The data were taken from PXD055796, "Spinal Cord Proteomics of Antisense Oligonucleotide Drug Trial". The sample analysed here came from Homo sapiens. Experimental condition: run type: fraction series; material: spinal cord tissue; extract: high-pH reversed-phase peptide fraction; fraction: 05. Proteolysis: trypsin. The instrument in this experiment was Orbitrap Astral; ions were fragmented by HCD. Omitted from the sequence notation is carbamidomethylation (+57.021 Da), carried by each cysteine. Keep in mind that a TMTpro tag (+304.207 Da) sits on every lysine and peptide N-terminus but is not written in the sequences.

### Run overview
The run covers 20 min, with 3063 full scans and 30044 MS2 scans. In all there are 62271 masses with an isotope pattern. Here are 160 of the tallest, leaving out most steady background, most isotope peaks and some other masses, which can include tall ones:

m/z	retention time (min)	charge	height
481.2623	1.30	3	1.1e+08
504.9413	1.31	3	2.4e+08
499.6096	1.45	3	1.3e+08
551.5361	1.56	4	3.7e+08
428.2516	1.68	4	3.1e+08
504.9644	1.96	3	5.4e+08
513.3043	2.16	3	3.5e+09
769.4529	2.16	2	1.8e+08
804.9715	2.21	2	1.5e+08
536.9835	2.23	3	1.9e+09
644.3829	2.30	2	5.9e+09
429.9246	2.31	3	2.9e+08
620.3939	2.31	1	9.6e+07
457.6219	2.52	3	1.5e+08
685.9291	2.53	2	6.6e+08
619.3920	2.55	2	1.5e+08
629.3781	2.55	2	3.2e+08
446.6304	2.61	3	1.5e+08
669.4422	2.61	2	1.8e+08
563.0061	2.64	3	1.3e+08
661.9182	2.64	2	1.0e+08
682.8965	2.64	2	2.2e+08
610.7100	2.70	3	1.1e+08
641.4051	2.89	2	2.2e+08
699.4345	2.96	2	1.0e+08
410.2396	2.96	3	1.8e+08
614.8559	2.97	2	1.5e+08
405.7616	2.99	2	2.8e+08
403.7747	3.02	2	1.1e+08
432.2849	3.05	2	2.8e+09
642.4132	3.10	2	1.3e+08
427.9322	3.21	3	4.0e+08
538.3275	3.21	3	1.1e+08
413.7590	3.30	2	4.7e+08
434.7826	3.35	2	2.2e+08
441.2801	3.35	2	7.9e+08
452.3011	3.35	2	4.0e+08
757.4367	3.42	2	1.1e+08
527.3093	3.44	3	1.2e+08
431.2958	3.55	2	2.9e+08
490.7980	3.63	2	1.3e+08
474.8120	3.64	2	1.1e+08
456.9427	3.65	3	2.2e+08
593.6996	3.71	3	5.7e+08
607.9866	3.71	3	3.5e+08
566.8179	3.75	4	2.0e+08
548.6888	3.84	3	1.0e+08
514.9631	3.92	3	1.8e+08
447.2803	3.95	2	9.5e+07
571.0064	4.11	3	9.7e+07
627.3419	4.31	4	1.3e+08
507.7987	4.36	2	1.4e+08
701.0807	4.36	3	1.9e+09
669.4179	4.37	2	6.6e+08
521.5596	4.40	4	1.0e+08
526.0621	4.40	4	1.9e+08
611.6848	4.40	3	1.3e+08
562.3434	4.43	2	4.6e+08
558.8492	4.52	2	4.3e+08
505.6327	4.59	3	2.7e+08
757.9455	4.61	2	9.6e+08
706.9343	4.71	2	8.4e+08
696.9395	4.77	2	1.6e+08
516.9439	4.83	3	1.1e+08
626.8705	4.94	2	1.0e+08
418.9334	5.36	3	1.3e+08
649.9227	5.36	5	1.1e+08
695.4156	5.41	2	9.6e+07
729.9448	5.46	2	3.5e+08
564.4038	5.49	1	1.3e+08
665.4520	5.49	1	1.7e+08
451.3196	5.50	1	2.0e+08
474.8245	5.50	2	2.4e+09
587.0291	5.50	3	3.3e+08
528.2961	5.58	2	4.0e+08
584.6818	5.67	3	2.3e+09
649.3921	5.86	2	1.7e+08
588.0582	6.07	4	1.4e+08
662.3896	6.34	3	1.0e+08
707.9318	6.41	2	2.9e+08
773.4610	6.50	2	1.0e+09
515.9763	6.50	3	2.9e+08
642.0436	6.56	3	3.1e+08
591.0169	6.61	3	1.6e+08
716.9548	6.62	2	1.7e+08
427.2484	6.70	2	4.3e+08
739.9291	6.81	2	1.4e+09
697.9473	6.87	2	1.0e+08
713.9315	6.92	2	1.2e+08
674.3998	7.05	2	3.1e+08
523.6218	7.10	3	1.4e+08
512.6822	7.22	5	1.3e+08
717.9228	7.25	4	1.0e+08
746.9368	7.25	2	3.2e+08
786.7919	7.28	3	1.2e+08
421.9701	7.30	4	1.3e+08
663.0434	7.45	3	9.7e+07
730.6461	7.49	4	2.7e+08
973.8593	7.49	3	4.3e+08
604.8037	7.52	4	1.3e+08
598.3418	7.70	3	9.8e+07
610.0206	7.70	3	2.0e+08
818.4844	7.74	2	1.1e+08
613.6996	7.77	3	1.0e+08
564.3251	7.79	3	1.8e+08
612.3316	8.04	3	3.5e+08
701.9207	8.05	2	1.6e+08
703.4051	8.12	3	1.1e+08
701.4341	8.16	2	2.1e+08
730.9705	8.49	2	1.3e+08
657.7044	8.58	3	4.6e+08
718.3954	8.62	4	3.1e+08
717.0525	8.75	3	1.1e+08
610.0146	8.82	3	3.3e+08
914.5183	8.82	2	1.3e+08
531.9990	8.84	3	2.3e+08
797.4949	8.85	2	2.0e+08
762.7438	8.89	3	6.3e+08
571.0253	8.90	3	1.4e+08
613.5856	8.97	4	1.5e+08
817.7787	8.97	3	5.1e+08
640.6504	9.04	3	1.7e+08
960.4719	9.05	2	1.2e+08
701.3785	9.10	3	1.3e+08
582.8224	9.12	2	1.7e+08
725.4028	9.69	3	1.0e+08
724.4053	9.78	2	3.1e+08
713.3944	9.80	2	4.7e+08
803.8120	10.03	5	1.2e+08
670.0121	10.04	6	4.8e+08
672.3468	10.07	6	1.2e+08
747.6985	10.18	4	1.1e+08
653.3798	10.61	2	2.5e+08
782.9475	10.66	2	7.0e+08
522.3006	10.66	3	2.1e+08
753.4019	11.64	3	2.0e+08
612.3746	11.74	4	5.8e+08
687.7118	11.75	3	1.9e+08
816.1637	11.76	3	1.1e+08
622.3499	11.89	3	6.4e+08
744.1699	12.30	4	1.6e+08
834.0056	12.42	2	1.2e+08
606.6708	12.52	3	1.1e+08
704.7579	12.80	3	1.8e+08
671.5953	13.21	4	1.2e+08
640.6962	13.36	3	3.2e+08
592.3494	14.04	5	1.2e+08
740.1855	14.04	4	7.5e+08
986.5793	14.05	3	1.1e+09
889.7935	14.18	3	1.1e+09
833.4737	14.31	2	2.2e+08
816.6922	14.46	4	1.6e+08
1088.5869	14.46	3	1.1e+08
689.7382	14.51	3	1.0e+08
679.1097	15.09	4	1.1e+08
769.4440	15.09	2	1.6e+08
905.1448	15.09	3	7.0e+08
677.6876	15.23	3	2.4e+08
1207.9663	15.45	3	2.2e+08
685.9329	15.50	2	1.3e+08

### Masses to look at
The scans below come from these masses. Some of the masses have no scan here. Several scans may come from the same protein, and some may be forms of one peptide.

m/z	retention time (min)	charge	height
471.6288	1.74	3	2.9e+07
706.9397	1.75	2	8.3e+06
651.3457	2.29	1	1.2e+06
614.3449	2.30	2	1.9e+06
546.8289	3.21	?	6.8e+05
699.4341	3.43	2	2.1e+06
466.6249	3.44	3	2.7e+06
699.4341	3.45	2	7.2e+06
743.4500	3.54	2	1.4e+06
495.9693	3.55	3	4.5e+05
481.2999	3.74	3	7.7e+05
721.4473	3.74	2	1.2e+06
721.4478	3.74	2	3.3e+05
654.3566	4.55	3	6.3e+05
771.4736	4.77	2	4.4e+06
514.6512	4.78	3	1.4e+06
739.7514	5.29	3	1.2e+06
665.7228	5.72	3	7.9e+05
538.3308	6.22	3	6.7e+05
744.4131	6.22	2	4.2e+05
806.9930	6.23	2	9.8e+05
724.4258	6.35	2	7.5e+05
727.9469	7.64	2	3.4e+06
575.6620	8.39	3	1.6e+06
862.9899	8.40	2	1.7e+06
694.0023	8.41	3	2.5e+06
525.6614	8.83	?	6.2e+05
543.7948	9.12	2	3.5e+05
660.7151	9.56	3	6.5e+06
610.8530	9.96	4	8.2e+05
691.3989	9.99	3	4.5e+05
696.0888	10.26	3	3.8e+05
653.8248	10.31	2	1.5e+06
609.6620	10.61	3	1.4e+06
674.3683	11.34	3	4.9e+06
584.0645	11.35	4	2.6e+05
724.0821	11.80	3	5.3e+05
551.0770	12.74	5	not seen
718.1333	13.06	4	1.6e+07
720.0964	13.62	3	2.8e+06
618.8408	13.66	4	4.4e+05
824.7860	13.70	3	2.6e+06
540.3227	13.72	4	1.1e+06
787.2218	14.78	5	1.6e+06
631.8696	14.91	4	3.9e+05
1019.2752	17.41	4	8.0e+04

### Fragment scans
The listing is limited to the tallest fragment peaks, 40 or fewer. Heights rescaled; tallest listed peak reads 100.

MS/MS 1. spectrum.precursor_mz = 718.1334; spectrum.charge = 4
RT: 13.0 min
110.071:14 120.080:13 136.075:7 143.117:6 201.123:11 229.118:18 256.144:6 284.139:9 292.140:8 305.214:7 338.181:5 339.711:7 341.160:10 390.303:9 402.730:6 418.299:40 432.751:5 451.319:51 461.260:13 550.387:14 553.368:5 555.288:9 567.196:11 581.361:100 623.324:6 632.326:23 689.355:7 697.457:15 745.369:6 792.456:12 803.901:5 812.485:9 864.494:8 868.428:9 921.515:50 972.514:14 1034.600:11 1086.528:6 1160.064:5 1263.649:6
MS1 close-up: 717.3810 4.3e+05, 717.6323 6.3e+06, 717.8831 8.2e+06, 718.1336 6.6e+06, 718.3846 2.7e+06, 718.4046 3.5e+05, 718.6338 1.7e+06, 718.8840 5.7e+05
Best candidate: LLCTQMPDPGNWLSALESTK [tentative, 60%]; or something unlisted [tentative, 40%]
Marked peaks: 451.319 is y1 +K, 418.299 is b1 +L, 792.456 is b4 +LCT, 1263.649 is b8, 864.494 is y5-NH3, 432.751 is y5-NH3++, 390.303 is a1, 305.214 is cleaved tag

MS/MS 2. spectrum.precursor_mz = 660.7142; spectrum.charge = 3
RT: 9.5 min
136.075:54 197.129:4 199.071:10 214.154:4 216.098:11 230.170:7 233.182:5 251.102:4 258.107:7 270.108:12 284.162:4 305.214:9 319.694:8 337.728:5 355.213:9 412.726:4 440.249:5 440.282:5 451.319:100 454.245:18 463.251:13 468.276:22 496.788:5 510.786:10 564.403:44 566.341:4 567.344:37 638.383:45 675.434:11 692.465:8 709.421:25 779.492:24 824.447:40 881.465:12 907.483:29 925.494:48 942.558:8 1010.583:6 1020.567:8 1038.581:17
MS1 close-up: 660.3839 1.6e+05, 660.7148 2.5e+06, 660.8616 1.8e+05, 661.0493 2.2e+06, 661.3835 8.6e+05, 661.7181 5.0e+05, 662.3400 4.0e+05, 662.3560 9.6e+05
Best candidate: YVAADTLYSQIK [firm, 99%]
Marked peaks: 451.319 is y1 +K, 564.403 is y2 +I, 692.465 is y3 +Q, 779.492 is y4 +S, 942.558 is y5 +Y, 468.276 is b1 +Y, 567.344 is b2 +V, 638.383 is b3 +A, 709.421 is b4 +A, 824.447 is b5 +D, 925.494 is b6 +T, 1038.581 is b7 +L, 675.434 is y3-NH3, 907.483 is b6-H2O, 1020.567 is b7-H2O, 440.282 is a1, 1010.583 is a7, 216.098 is internal SQ, 251.102 is internal YS, 258.107 is internal AAD, 136.075 is imm Y, 305.214 is cleaved tag

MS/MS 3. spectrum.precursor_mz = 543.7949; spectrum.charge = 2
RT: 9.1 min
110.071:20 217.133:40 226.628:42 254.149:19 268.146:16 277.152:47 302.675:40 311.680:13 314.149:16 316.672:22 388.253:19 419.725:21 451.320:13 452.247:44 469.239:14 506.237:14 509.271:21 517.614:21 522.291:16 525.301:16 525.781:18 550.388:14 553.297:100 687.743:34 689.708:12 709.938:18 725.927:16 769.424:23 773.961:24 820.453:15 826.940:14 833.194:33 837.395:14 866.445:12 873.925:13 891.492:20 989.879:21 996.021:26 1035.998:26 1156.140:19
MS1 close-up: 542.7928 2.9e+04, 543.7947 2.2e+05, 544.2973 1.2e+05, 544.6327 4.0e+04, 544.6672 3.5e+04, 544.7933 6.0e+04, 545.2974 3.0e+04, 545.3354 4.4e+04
Best candidate: unassigned

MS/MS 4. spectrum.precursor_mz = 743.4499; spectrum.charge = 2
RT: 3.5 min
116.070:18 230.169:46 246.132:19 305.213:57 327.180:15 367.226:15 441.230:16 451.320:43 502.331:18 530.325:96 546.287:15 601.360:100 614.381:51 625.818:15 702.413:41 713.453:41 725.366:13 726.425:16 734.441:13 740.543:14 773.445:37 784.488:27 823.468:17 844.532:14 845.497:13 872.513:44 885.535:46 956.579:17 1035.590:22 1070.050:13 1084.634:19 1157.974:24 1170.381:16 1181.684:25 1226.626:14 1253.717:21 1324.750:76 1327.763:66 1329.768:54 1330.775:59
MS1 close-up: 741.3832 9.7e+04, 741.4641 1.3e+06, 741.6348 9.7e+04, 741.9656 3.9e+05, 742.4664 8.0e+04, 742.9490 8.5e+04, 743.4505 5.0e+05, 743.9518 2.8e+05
Best candidate: PQATAVYK [firm, 99%]
Marked peaks: 451.320 is y1 +K, 614.381 is y2 +Y, 713.453 is y3 +V, 784.488 is y4 +A, 885.535 is y5 +T, 956.579 is y6 +A, 1084.634 is y7 +Q, 530.325 is b2 +PQ, 601.360 is b3 +A, 702.413 is b4 +T, 773.445 is b5 +A, 872.513 is b6 +V, 1035.590 is b7 +Y, 502.331 is a2, 734.441 is prec-H2O++, 305.213 is cleaved tag

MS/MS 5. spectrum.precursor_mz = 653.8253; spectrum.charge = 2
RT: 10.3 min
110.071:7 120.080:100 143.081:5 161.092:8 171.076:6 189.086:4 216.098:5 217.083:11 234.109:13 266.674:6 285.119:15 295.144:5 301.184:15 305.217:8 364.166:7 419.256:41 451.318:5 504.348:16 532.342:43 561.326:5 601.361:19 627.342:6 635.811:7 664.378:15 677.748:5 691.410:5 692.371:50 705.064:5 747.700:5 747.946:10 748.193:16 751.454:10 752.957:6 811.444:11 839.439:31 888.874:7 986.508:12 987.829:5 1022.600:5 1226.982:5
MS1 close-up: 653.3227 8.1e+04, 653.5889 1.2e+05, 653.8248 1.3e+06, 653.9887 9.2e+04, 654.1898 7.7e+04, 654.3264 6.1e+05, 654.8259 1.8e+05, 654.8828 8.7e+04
Best candidate: NICFFSTN [firm, 99%]
Marked peaks: 234.109 is y2 +TN, 419.256 is b1 +N, 532.342 is b2 +I, 692.371 is b3 +C, 839.439 is b4 +F, 986.508 is b5 +F, 216.098 is y2-H2O, 217.083 is y2-NH3, 504.348 is a2, 664.378 is a3, 811.444 is a4, 161.092 is internal ST-CO, 171.076 is internal ST-H2O, 189.086 is internal ST, 295.144 is internal FF, 120.080 is imm F

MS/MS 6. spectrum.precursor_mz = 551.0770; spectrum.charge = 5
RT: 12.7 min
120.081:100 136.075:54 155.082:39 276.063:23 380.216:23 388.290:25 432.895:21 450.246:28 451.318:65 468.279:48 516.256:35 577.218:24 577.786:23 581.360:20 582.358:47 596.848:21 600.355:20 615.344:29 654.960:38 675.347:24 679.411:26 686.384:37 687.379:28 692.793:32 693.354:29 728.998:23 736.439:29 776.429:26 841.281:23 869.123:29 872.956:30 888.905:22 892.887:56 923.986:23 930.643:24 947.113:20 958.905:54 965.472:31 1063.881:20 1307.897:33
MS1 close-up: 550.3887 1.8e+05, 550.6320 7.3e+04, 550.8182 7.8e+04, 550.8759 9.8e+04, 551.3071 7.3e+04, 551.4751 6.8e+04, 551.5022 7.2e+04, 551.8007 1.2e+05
Best candidate: YFAYDCEASFPGISTGPMK selected as M+2 [good, 90%]
Marked peaks: 451.318 is y1 +K, 582.358 is y2 +M, 679.411 is y3 +P, 736.439 is y4 +G, 468.279 is b1 +Y, 615.344 is b2 +F, 686.384 is b3 +A, 120.081 is imm F, 136.075 is imm Y

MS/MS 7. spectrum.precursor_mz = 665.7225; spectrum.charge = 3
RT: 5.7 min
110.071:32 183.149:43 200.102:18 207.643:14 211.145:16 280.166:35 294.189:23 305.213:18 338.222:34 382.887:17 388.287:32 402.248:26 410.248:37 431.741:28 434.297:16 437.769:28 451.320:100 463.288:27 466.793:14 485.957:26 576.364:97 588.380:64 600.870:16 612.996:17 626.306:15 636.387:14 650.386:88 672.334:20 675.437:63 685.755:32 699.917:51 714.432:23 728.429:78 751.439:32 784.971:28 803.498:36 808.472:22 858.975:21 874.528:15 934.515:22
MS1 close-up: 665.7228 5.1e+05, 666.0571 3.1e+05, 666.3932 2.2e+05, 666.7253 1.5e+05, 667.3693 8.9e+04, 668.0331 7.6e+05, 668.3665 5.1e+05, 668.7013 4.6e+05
Best candidate: SALVQAQLEYHK [firm, 99%]
Marked peaks: 451.320 is y1 +K, 588.380 is y2 +H, 751.439 is y3 +Y, 463.288 is b2 +SA, 576.364 is b3 +L, 675.437 is b4 +V, 803.498 is b5 +Q, 874.528 is b6 +A, 434.297 is y1-NH3, 431.741 is y4-H2O++, 110.071 is imm H, 305.213 is cleaved tag

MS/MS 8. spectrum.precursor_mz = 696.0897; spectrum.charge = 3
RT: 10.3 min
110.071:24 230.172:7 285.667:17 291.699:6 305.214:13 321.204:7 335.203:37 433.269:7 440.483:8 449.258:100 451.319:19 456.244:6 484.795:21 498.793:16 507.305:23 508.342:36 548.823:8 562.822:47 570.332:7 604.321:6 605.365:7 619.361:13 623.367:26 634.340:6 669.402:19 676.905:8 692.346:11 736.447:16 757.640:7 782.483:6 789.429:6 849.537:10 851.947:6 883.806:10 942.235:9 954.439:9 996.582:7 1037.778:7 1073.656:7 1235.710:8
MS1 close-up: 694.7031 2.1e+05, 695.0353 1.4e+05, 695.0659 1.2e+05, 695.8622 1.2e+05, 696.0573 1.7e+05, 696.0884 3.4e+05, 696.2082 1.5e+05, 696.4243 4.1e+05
Best candidate: QHVIDVQILIDGK [firm, 99%]
Marked peaks: 451.319 is y1 +K, 508.342 is y2 +G, 623.367 is y3 +D, 736.447 is y4 +I, 849.537 is y5 +L, 433.269 is b1 +Q, 570.332 is b2 +H, 285.667 is b2++, 669.402 is b3 +V, 335.203 is b3++, 782.483 is b4 +I, 449.258 is b5++ +D, 996.582 is b6 +V, 498.793 is b6++, 562.822 is b7++ +Q, 619.361 is b8++ +I, 605.365 is y3-H2O, 1073.656 is y7-NH3, 456.244 is internal IDVQ, 110.071 is imm H, 305.214 is cleaved tag

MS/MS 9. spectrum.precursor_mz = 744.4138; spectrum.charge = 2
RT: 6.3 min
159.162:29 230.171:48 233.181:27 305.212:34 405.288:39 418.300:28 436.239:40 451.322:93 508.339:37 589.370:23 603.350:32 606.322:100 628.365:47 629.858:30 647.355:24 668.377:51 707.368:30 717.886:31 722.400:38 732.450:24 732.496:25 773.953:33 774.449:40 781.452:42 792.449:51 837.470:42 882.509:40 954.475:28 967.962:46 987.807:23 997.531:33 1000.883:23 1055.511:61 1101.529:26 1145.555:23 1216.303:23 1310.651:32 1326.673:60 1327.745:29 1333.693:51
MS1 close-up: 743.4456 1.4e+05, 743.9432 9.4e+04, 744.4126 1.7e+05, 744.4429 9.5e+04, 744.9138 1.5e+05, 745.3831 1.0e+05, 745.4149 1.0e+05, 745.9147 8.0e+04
Best candidate: WDTICGK [firm, 99%]
Marked peaks: 451.322 is y1 +K, 508.339 is y2 +G, 668.377 is y3 +C, 781.452 is y4 +I, 882.509 is y5 +T, 997.531 is y6 +D, 606.322 is b2 +WD, 707.368 is b3 +T, 305.212 is cleaved tag

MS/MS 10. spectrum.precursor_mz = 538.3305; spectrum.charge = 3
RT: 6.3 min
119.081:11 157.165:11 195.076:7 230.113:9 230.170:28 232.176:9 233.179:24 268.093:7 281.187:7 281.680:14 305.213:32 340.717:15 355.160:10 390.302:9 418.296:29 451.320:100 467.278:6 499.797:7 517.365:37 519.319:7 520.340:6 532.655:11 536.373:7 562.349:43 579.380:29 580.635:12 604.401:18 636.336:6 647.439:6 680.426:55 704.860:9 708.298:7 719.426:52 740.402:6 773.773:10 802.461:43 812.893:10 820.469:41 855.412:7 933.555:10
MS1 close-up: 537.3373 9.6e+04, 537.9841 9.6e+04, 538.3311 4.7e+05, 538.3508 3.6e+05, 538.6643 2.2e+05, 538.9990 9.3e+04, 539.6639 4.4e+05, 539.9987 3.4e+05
Best candidate: LVSDTITQK [firm, 99%]
Marked peaks: 451.320 is y1 +K, 579.380 is y2 +Q, 680.426 is y3 +T, 340.717 is y3++, 418.296 is b1 +L, 517.365 is b2 +V, 604.401 is b3 +S, 719.426 is b4 +D, 820.469 is b5 +T, 933.555 is b6 +I, 562.349 is y2-NH3, 281.680 is y2-NH3++, 802.461 is b5-H2O, 390.302 is a1, 532.655 is prec-NH3+++, 230.113 is internal TQ, 305.213 is cleaved tag

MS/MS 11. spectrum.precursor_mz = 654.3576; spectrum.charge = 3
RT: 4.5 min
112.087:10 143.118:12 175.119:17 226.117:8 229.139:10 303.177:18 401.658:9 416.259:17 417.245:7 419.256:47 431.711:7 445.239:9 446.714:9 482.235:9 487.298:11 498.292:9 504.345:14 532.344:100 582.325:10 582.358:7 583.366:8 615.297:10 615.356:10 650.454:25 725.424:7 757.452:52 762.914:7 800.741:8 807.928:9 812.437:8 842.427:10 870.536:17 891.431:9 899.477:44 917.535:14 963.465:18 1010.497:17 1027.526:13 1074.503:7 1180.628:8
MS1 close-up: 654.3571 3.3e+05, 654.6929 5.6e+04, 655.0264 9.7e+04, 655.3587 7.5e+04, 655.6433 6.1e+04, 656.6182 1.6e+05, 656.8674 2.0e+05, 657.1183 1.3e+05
Best candidate: NIPAGLQSM(ox)NQALQR [firm, 99%]
Marked peaks: 175.119 is y1 +R, 303.177 is y2 +Q, 416.259 is y3 +L, 487.298 is y4 +A, 615.356 is y5 +Q, 963.465 is y8 +SM(ox)N, 482.235 is y8++, 419.256 is b1 +N, 532.344 is b2 +I, 757.452 is b5 +PAG, 870.536 is b6 +L, 812.437 is y7-CH4SO, 1027.526 is y9-CH4SO, 1074.503 is y9-NH3, 504.345 is a2, 226.117 is internal PAG, 112.087 is imm R-NH3

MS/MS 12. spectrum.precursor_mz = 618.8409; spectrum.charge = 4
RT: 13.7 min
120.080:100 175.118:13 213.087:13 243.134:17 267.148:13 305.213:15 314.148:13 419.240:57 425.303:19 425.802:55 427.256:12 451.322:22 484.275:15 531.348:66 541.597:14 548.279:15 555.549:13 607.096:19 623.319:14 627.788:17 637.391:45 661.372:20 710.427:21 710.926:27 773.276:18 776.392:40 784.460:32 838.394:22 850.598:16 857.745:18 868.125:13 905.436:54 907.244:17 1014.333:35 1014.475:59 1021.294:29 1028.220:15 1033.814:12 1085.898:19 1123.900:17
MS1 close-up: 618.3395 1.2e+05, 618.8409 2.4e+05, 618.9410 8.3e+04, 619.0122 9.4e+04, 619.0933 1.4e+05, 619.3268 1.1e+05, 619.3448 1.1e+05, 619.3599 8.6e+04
Best candidate: KIPNPDFFEDLEPFR [firm, 99%]
Marked peaks: 175.118 is y1 +R, 419.240 is y3 +PF, 548.279 is y4 +E, 661.372 is y5 +L, 776.392 is y6 +D, 905.436 is y7 +E, 850.598 is b2 +KI, 425.802 is b2++, 531.348 is b4++ +PN, 637.391 is b6++ +PD, 710.926 is b7++ +F, 784.460 is b8++ +F, 213.087 is internal PD, 243.134 is internal LE, 120.080 is imm F, 305.213 is cleaved tag

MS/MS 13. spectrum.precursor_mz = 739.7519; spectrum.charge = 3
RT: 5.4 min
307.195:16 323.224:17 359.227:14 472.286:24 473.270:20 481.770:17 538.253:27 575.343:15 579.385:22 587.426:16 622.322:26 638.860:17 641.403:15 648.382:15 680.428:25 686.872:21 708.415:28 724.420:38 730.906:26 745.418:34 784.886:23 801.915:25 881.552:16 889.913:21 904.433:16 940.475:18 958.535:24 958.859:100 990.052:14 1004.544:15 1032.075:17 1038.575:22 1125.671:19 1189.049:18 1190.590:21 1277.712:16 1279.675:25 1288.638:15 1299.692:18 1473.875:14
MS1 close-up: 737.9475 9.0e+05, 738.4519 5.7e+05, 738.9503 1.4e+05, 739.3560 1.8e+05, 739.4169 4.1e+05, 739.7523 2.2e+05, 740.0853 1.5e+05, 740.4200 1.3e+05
Best candidate: GNVSTISGLSSQTTGAK selected as M+1 [tentative, 60%]; or something unlisted [tentative, 40%]
Marked peaks: 579.385 is y3 +GAK, 680.428 is y4 +T, 575.343 is b3 +GNV, 745.418 is b5-H2O

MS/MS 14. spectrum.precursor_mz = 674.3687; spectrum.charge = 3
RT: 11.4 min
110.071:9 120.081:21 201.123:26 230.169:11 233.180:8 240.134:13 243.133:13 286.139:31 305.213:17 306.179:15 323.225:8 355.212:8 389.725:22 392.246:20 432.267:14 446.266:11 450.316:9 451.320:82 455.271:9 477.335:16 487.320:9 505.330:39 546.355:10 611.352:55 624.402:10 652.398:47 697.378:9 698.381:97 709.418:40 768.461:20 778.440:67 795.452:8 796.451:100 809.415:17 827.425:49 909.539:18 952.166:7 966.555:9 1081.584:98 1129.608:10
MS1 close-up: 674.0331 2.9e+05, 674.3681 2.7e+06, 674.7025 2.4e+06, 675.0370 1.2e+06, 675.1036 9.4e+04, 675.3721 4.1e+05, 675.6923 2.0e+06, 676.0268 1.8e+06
Best candidate: SLFGSIGDIESCK [firm, 99%]
Marked peaks: 451.320 is y1 +K, 611.352 is y2 +C, 306.179 is y2++, 698.381 is y3 +S, 827.425 is y4 +E, 392.246 is b1 +S, 505.330 is b2 +L, 652.398 is b3 +F, 709.418 is b4 +G, 796.451 is b5 +S, 909.539 is b6 +I, 966.555 is b7 +G, 1081.584 is b8 +D, 809.415 is y4-H2O, 487.320 is b2-H2O, 778.440 is b5-H2O, 477.335 is a2, 624.402 is a3, 768.461 is a5, 201.123 is internal SI, 243.133 is internal IE, 286.139 is internal IGD, 120.081 is imm F, 305.213 is cleaved tag

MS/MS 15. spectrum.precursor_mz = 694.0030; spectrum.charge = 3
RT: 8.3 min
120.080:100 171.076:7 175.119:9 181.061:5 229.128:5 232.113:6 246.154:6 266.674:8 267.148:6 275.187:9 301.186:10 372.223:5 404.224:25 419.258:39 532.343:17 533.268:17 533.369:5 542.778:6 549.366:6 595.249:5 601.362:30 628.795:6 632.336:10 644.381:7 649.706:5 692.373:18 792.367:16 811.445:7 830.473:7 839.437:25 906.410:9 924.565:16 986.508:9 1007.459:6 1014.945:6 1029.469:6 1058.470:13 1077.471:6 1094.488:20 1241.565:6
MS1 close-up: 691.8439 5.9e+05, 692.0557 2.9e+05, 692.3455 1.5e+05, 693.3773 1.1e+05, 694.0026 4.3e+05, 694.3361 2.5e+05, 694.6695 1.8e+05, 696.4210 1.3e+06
Compared with scan 5, this peptide measures about 773.35 Da heavier. Shared peaks include scan 5's b1, b2, b3, b4 and b5. Shifted by that mass: scan 5's y2 to 1007.459 (y9 here).
Best candidate: NICFFSTNCVEGTAR [firm, 99%]
Marked peaks: 175.119 is y1 +R, 246.154 is y2 +A, 404.224 is y4 +GT, 533.268 is y5 +E, 632.336 is y6 +V, 792.367 is y7 +C, 906.410 is y8 +N, 1007.459 is y9 +T, 1094.488 is y10 +S, 1241.565 is y11 +F, 419.258 is b1 +N, 532.343 is b2 +I, 692.373 is b3 +C, 839.437 is b4 +F, 986.508 is b5 +F, 229.128 is y2-NH3, 1077.471 is y10-NH3, 811.445 is a4, 120.080 is imm F

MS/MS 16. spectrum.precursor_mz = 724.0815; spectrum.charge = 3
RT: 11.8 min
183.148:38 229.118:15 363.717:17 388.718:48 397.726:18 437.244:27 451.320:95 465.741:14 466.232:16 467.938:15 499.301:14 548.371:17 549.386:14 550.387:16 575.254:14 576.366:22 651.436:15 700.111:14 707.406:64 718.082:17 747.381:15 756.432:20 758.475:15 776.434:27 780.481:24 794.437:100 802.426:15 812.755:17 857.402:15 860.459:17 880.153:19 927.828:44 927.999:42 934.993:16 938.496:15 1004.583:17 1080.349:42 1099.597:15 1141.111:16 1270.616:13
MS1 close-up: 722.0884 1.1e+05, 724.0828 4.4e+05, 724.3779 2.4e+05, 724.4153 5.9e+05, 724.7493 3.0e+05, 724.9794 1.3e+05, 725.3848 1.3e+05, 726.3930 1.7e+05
Best candidate: LASMSPIGTDLETVK [firm, 99%]
Marked peaks: 451.320 is y1 +K, 550.387 is y2 +V, 651.436 is y3 +T, 780.481 is y4 +E, 576.366 is b3 +LAS, 707.406 is b4 +M, 794.437 is b5 +S, 1004.583 is b7 +PI, 776.434 is b5-H2O, 548.371 is a3, 718.082 is prec-H2O+++, 229.118 is internal DL

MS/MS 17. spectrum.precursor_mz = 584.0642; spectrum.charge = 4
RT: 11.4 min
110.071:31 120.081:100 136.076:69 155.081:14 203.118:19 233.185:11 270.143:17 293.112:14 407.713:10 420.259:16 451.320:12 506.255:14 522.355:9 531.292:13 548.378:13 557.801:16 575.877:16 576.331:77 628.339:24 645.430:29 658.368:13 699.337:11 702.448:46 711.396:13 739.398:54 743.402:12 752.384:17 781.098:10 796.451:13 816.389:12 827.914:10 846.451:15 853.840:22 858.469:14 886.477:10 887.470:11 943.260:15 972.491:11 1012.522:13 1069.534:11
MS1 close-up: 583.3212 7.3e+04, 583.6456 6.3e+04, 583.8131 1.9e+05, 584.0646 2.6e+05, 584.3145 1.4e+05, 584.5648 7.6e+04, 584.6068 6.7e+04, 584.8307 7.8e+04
Best candidate: DGVYFMYEALHGPPK selected as M+1 [firm, 99%]
Marked peaks: 451.320 is y1 +K, 548.378 is y2 +P, 645.430 is y3 +P, 702.448 is y4 +G, 420.259 is y5++ +H, 658.368 is y9++, 576.331 is b3 +DGV, 739.398 is b4 +Y, 886.477 is b5 +F, 858.469 is a5, 155.081 is internal GP, 110.071 is imm H, 120.081 is imm F, 136.076 is imm Y

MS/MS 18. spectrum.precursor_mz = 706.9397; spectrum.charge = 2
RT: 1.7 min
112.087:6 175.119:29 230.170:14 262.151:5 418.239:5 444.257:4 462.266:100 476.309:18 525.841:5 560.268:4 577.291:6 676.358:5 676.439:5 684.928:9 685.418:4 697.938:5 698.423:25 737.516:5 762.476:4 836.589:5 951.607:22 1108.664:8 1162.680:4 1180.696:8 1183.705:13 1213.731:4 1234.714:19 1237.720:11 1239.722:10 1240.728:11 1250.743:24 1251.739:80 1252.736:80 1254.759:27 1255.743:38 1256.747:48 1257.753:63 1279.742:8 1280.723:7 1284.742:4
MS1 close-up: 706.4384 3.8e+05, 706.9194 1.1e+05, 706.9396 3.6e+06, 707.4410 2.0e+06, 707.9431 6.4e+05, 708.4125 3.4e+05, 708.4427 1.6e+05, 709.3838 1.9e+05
Best candidate: KVDVTSR [firm, 99%]
Marked peaks: 175.119 is y1 +R, 262.151 is y2 +S, 462.266 is y4 +VT, 577.291 is y5 +D, 676.358 is y6 +V, 737.516 is b1 +K, 836.589 is b2 +V, 951.607 is b3 +D, 525.841 is b4++ +V, 444.257 is y4-H2O, 560.268 is y5-NH3, 697.938 is prec-H2O++, 698.423 is prec-NH3++, 112.087 is imm R-NH3

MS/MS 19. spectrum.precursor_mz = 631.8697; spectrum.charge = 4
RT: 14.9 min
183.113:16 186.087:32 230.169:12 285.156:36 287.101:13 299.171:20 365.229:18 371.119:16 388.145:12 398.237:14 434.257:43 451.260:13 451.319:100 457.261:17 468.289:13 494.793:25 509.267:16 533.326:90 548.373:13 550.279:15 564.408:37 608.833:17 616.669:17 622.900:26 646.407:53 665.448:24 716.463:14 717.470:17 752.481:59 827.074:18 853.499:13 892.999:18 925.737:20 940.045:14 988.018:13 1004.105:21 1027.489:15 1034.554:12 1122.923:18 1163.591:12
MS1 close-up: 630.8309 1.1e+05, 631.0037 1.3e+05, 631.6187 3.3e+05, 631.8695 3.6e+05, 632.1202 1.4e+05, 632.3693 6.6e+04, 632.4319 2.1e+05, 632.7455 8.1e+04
Best candidate: EVLTGNDEVIGQVLSTLK selected as M+1 [good, 90%]
Marked peaks: 451.319 is y1 +K, 564.408 is y2 +L, 665.448 is y3 +T, 752.481 is y4 +S, 434.257 is b1 +E, 533.326 is b2 +V, 646.407 is b3 +L, 622.900 is y9-H2O++, 186.087 is internal GQ, 285.156 is internal GQV, 299.171 is internal IGQ, 388.145 is internal TGND, 398.237 is internal VIGQ

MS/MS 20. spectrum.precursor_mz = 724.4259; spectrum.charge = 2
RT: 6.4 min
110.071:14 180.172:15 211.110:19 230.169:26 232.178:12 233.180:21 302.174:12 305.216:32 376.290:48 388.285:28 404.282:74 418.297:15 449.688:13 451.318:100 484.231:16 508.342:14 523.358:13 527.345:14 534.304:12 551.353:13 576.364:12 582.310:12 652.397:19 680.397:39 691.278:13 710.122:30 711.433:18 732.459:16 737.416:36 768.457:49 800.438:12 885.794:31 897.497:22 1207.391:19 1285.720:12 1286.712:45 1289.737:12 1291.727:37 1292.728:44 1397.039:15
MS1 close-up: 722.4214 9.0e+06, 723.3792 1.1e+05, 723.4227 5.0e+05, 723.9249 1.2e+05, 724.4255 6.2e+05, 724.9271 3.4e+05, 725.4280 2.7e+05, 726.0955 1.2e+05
Best candidate: VFEGPYK [firm, 98%]
Marked peaks: 451.318 is y1 +K, 711.433 is y3 +PY, 768.457 is y4 +G, 897.497 is y5 +E, 404.282 is b1 +V, 551.353 is b2 +F, 680.397 is b3 +E, 737.416 is b4 +G, 376.290 is a1, 523.358 is a2, 652.397 is a3, 305.216 is cleaved tag

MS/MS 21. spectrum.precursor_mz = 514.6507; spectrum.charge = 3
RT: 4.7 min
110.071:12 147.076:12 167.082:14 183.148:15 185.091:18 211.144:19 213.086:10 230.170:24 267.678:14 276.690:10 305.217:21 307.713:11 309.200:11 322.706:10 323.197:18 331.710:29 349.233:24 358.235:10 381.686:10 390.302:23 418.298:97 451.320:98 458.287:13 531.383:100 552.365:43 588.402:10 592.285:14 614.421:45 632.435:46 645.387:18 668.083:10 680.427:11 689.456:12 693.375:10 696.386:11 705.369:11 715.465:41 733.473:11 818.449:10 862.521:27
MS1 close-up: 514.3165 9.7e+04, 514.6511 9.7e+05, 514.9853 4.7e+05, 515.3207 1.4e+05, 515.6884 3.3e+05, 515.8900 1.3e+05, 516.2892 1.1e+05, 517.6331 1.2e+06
Best candidate: ILTTEQTK [firm, 99%]
Marked peaks: 451.320 is y1 +K, 552.365 is y2 +T, 276.690 is y2++, 680.427 is y3 +Q, 418.298 is b1 +I, 531.383 is b2 +L, 632.435 is b3 +T, 733.473 is b4 +T, 862.521 is b5 +E, 267.678 is y2-H2O++, 331.710 is y3-H2O++, 614.421 is b3-H2O, 715.465 is b4-H2O, 390.302 is a1, 305.217 is cleaved tag

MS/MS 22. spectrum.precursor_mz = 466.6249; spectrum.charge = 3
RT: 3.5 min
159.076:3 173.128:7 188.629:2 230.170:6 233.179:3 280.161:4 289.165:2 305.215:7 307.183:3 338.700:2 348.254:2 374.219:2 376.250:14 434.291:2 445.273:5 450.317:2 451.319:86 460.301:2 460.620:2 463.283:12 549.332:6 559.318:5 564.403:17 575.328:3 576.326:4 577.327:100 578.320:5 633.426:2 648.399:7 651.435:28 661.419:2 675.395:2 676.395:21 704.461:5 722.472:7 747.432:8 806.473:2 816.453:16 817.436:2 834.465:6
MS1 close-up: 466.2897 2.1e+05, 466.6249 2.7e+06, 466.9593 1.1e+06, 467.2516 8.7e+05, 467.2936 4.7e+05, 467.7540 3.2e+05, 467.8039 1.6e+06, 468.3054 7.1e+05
Best candidate: ASNVASIK [firm, 99%]
Marked peaks: 451.319 is y1 +K, 564.403 is y2 +I, 651.435 is y3 +S, 722.472 is y4 +A, 376.250 is b1 +A, 463.283 is b2 +S, 577.327 is b3 +N, 676.395 is b4 +V, 747.432 is b5 +A, 834.465 is b6 +S, 434.291 is y1-NH3, 633.426 is y3-H2O, 704.461 is y4-H2O, 445.273 is b2-H2O, 559.318 is b3-H2O, 816.453 is b6-H2O, 817.436 is b6-NH3, 348.254 is a1, 549.332 is a3, 648.399 is a4, 806.473 is a6, 460.620 is prec-H2O+++, 159.076 is internal AS, 305.215 is cleaved tag

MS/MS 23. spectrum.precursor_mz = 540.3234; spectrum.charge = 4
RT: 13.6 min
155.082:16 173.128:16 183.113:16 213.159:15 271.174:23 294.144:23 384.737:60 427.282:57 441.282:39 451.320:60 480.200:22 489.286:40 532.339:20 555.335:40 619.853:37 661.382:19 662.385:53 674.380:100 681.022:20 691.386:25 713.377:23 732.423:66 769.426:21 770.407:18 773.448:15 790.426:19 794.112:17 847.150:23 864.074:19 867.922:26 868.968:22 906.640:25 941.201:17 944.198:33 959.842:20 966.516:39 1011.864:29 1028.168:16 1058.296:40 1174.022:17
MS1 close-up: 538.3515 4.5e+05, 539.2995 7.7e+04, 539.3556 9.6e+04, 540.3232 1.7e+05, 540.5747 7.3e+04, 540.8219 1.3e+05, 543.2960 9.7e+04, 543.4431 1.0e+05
Best candidate: HVLNLLDEIENIK [firm, 99%]
Marked peaks: 451.320 is y1 +K, 271.174 is b2++ +HV, 384.737 is b4++ +LN, 441.282 is b5++ +L, 555.335 is b7++ +LD, 619.853 is b8++ +E
Another precursor seems to contribute: NLEAIVSVIAER, 3+, precursor 539.99. Ions: 532.339 is b2, 661.382 is b3, 674.380 is y6, 732.423 is b4, 773.448 is y7

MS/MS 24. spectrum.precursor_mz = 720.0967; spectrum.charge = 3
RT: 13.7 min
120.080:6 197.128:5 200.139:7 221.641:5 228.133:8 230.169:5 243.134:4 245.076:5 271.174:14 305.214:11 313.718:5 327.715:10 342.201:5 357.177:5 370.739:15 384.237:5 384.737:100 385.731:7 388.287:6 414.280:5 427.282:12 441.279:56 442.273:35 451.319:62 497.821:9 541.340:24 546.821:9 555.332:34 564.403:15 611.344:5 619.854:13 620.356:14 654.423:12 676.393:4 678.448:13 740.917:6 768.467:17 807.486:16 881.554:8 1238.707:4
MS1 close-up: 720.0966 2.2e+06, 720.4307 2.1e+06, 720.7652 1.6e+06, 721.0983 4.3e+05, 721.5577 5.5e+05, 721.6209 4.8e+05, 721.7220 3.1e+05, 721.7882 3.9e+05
Same neutral mass as scan 23, in a different charge state and at about the same time. Recurring here: that scan's b2++, b4++, b5++, b7++, b8++ and y1.
Best candidate: HVLNLLDEIENIK [firm, 99%]
Marked peaks: 451.319 is y1 +K, 564.403 is y2 +I, 678.448 is y3 +N, 807.486 is y4 +E, 442.273 is b1 +H, 221.641 is b1++, 541.340 is b2 +V, 271.174 is b2++, 654.423 is b3 +L, 327.715 is b3++, 768.467 is b4 +N, 384.737 is b4++, 881.554 is b5 +L, 441.279 is b5++, 497.821 is b6++ +L, 555.332 is b7++ +D, 1238.707 is b8 +E, 619.854 is b8++, 676.393 is b9++ +I, 740.917 is b10++ +E, 546.821 is b7-NH3++, 611.344 is b8-NH3++, 414.280 is a1, 200.139 is internal LN-CO, 228.133 is internal LN, 243.134 is internal EI, 245.076 is internal DE, 342.201 is internal LLD, 357.177 is internal IEN, 305.214 is cleaved tag, 620.356 is b8++ M+1

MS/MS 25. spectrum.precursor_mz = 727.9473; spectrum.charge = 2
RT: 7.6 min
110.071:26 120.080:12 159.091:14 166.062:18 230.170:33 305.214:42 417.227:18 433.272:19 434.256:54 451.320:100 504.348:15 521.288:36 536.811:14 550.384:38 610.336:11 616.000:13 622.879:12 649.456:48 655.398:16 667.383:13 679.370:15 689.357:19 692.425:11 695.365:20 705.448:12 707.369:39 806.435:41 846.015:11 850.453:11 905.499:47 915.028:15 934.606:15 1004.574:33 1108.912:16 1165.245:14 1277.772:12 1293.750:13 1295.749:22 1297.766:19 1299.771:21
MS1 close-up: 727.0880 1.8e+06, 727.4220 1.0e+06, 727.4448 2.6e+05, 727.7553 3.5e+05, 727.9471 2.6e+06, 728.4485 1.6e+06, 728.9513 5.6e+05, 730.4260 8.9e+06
Best candidate: ESWVVVK [firm, 99%]
Marked peaks: 451.320 is y1 +K, 550.384 is y2 +V, 649.456 is y3 +V, 934.606 is y5 +WV, 434.256 is b1 +E, 521.288 is b2 +S, 707.369 is b3 +W, 806.435 is b4 +V, 905.499 is b5 +V, 1004.574 is b6 +V, 689.357 is b3-H2O, 679.370 is a3, 159.091 is imm W, 305.214 is cleaved tag

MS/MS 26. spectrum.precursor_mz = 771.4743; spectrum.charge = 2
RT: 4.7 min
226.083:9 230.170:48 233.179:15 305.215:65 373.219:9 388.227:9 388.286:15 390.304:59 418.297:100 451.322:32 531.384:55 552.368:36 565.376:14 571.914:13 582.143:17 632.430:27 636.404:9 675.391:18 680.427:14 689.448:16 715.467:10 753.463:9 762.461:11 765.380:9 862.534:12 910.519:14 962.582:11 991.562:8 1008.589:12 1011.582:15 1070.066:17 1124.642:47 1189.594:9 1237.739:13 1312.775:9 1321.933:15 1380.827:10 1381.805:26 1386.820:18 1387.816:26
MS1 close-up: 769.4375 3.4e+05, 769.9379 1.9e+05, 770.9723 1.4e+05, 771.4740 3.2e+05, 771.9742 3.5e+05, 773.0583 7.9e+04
The same neutral mass as scan 21, in a different charge state and at about the same time. The peaks in common include scan 21's b1, b2, b3, b5, y1, y2 and y3.
Best candidate: ILTTEQTK [firm, 99%]
Marked peaks: 451.322 is y1 +K, 552.368 is y2 +T, 680.427 is y3 +Q, 910.519 is y5 +TE, 1011.582 is y6 +T, 1124.642 is y7 +L, 418.297 is b1 +I, 531.384 is b2 +L, 632.430 is b3 +T, 862.534 is b5 +TE, 715.467 is b4-H2O, 390.304 is a1, 762.461 is prec-H2O++, 305.215 is cleaved tag

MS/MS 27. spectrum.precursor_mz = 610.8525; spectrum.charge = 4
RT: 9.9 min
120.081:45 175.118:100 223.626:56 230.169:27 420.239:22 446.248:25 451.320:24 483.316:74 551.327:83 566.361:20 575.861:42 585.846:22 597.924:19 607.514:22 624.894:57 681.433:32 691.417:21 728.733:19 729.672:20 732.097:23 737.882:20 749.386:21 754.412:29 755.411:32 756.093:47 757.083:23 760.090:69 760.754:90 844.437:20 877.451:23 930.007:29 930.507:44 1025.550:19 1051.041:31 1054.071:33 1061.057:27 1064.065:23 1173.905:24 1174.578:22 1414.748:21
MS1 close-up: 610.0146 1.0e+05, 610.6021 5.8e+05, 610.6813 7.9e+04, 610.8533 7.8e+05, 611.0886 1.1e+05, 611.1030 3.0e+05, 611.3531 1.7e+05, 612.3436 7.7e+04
Best candidate: DLKPSVLFQELDRDR selected as M+1 [good, 85%]; or something unlisted [speculative, 15%]
Marked peaks: 175.118 is y1 +R, 446.248 is y3 +RD, 223.626 is y3++, 737.882 is y12++, 420.239 is b1 +D, 483.316 is b3++ +LK, 624.894 is b6++ +PSV, 681.433 is b7++ +L, 1174.578 is y9-NH3, 120.081 is imm F

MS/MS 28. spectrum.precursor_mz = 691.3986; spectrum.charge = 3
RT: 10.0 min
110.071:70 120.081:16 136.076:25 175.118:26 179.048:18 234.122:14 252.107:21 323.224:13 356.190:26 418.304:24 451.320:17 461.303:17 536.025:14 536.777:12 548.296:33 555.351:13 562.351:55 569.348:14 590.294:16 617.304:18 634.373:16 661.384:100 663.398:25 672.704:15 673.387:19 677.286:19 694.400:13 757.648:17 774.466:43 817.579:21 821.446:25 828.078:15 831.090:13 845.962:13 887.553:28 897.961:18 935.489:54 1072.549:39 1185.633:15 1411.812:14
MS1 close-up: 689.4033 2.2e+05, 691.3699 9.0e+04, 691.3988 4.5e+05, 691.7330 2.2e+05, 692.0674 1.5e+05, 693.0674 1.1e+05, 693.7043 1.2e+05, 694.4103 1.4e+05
Best candidate: DQLLLLHNQLLYER [firm, 99%]
Marked peaks: 175.118 is y1 +R, 821.446 is y6, 935.489 is y7 +N, 1072.549 is y8 +H, 536.777 is y8++, 1185.633 is y9 +L, 1411.812 is y11 +LL, 548.296 is b2 +DQ, 661.384 is b3 +L, 774.466 is b4 +L, 887.553 is b5 +L, 569.348 is b7++ +LH, 252.107 is internal HN, 356.190 is internal NQL, 110.071 is imm H, 136.076 is imm Y

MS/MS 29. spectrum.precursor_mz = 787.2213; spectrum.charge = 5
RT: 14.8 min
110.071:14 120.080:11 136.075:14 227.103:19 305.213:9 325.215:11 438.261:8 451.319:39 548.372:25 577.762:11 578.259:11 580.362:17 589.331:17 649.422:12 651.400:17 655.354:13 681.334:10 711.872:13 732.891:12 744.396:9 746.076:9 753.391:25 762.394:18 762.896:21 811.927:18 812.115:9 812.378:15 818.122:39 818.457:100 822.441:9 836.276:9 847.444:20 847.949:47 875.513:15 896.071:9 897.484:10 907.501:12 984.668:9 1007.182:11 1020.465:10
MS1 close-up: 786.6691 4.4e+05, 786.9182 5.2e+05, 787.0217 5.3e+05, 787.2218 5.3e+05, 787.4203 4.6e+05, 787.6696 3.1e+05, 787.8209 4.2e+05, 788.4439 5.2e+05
Best candidate: YRPDLIDMNTVAVQSNLANLEHAFYVAEK selected as M+2 [good, 85%]; or something unlisted [speculative, 15%]
Marked peaks: 451.319 is y1 +K, 580.362 is y2 +E, 651.400 is y3 +A, 589.331 is b7++, 711.872 is b9++ +MN, 762.394 is b10++ +T, 811.927 is b11++ +V, 847.444 is b12++ +A, 818.457 is b4-H2O, 753.391 is b10-H2O++, 110.071 is imm H, 120.080 is imm F, 136.075 is imm Y, 305.213 is cleaved tag, 762.896 is b10++ M+1, 847.949 is b12++ M+1

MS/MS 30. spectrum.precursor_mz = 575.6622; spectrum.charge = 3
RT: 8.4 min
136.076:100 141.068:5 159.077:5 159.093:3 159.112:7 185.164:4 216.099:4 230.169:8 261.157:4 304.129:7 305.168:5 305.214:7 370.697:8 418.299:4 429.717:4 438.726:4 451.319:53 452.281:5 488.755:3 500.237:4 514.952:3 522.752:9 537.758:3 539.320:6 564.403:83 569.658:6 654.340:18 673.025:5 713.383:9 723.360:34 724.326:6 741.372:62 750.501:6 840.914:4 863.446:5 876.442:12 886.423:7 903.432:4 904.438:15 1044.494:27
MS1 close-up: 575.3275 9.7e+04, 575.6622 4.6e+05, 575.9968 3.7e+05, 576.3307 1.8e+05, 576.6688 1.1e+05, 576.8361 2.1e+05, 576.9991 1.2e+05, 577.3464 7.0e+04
Best candidate: FSDSYASVIK [firm, 99%]
Marked peaks: 451.319 is y1 +K, 564.403 is y2 +I, 750.501 is y4 +SV, 452.281 is b1 +F, 654.340 is b3 +SD, 741.372 is b4 +S, 904.438 is b5 +Y, 723.360 is b4-H2O, 886.423 is b5-H2O, 1044.494 is b7-H2O, 713.383 is a4, 876.442 is a5, 569.658 is prec-H2O+++, 159.077 is internal AS, 136.076 is imm Y, 305.214 is cleaved tag

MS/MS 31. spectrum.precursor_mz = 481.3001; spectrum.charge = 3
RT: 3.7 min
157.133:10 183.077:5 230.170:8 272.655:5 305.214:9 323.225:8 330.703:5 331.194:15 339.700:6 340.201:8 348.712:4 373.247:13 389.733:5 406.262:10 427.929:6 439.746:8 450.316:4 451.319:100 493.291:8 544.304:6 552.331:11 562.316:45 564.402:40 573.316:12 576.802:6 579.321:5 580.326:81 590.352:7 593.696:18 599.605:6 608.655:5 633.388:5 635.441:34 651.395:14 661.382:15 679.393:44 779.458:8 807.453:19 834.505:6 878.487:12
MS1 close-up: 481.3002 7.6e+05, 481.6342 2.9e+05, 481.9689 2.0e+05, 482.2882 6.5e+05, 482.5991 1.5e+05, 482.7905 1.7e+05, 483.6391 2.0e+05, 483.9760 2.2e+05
Best candidate: TSSVQALK [firm, 99%]
Marked peaks: 451.319 is y1 +K, 564.402 is y2 +L, 635.441 is y3 +A, 406.262 is b1 +T, 493.291 is b2 +S, 580.326 is b3 +S, 679.393 is b4 +V, 807.453 is b5 +Q, 878.487 is b6 +A, 562.316 is b3-H2O, 661.382 is b4-H2O, 552.331 is a3, 651.395 is a4, 779.458 is a5, 305.214 is cleaved tag

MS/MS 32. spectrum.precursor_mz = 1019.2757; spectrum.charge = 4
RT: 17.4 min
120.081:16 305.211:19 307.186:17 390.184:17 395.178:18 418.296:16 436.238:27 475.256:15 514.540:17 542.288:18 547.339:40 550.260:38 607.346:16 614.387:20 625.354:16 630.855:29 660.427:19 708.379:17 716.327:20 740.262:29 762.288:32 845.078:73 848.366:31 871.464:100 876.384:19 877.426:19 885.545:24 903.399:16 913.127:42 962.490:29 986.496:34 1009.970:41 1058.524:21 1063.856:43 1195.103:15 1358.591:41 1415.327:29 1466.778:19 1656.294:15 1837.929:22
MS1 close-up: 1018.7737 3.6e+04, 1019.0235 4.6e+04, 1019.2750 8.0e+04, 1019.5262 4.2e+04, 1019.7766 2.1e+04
Best candidate: LELPQYTSSDSDVESPYTLIDSLVLMPYCK selected as M+2 [tentative, 60%]; or something unlisted [tentative, 40%]
Marked peaks: 871.464 is y4, 436.238 is y4++, 418.296 is b1 +L, 547.339 is b2 +E, 660.427 is b3 +L, 885.545 is b5 +PQ, 475.256 is internal PYTL

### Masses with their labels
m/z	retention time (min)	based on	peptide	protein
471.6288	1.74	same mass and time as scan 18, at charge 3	KVDVTSR	SH3GL2
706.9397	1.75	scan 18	KVDVTSR	SH3GL2
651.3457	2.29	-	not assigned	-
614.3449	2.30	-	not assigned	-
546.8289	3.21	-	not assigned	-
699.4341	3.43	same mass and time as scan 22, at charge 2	ASNVASIK	DST
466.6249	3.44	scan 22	ASNVASIK	DST
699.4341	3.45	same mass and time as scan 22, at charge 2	ASNVASIK	DST
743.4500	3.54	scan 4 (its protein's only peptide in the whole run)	PQATAVYK	IMPDH2 (rests on one peptide)
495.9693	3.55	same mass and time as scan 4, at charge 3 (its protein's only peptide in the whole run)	PQATAVYK	IMPDH2 (rests on one peptide)
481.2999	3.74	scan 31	TSSVQALK	DST
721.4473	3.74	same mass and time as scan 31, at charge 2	TSSVQALK	DST
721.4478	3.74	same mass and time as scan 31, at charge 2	TSSVQALK	DST
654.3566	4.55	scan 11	NIPAGLQSM(ox)NQALQR	RABL6
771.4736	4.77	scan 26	ILTTEQTK	DST
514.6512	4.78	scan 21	ILTTEQTK	DST
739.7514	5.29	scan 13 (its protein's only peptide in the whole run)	GNVSTISGLSSQTTGAK selected as M+1 (uncertain)	NBEA, if the peptide is right (rests on one peptide)
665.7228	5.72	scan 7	SALVQAQLEYHK	SH3GL2
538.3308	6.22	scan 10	LVSDTITQK	DST
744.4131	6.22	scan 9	WDTICGK	DST
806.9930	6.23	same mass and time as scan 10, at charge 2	LVSDTITQK	DST
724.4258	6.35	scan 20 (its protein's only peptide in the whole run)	VFEGPYK	SEMA4C (rests on one peptide)
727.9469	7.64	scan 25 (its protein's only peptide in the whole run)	ESWVVVK	RUSF1 (rests on one peptide)
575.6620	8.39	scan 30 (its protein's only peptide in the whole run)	FSDSYASVIK	CTPS1 (rests on one peptide)
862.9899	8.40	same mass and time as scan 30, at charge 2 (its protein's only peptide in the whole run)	FSDSYASVIK	CTPS1 (rests on one peptide)
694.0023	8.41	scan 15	NICFFSTNCVEGTAR	ATP1A2 (or a close relative)
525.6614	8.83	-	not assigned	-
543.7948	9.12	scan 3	not assigned	-
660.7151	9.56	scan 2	YVAADTLYSQIK	DST
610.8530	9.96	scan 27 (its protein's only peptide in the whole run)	DLKPSVLFQELDRDR selected as M+1	UBE3B (rests on one peptide)
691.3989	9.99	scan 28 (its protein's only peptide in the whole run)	DQLLLLHNQLLYER	TSC1 (rests on one peptide)
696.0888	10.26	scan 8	QHVIDVQILIDGK	DST
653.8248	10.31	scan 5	NICFFSTN	ATP1A2 (or a close relative)
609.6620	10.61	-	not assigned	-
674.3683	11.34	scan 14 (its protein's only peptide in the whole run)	SLFGSIGDIESCK	ELAVL3 (rests on one peptide)
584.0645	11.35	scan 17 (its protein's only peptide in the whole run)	DGVYFMYEALHGPPK selected as M+1	ADSS1 (rests on one peptide)
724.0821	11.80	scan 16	LASMSPIGTDLETVK	DST
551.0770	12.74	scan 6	YFAYDCEASFPGISTGPMK selected as M+2	LAMB1
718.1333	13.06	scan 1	LLCTQMPDPGNWLSALESTK (uncertain)	MTMR3, if the peptide is right
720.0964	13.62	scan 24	HVLNLLDEIENIK	EXOC4
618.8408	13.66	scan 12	KIPNPDFFEDLEPFR	CANX
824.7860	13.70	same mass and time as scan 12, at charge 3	KIPNPDFFEDLEPFR	CANX
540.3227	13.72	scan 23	HVLNLLDEIENIK	EXOC4
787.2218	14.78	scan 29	YRPDLIDMNTVAVQSNLANLEHAFYVAEK selected as M+2	DST
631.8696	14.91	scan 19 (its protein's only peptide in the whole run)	EVLTGNDEVIGQVLSTLK selected as M+1	ATP6AP1 (rests on one peptide)
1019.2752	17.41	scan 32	LELPQYTSSDSDVESPYTLIDSLVLMPYCK selected as M+2 (uncertain)	LAMB1, if the peptide is right

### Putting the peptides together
- Scans 2, 8, 9, 10, 16, 21, 22, 26, 29 and 31: 9 peptides of Dystonin (DST, Q03001). These scans cover residues 193-221, 443-455, 489-496, 991-998, 5811-5819, 6019-6030, 6290-6304, 6795-6801 and 6868-6875 of its 7570 residues.
- Scans 5 and 15: 2 peptides of Sodium/potassium-transporting ATPase subunit alpha-2 (ATP1A2, P50993). These scans cover residues 239-253 of its 1020 residues. Each could also come from a close relative.
- Scans 7 and 18: 2 peptides of Endophilin-A1 (SH3GL2, Q99962). These scans cover residues 39-45 and 216-227 of its 352 residues.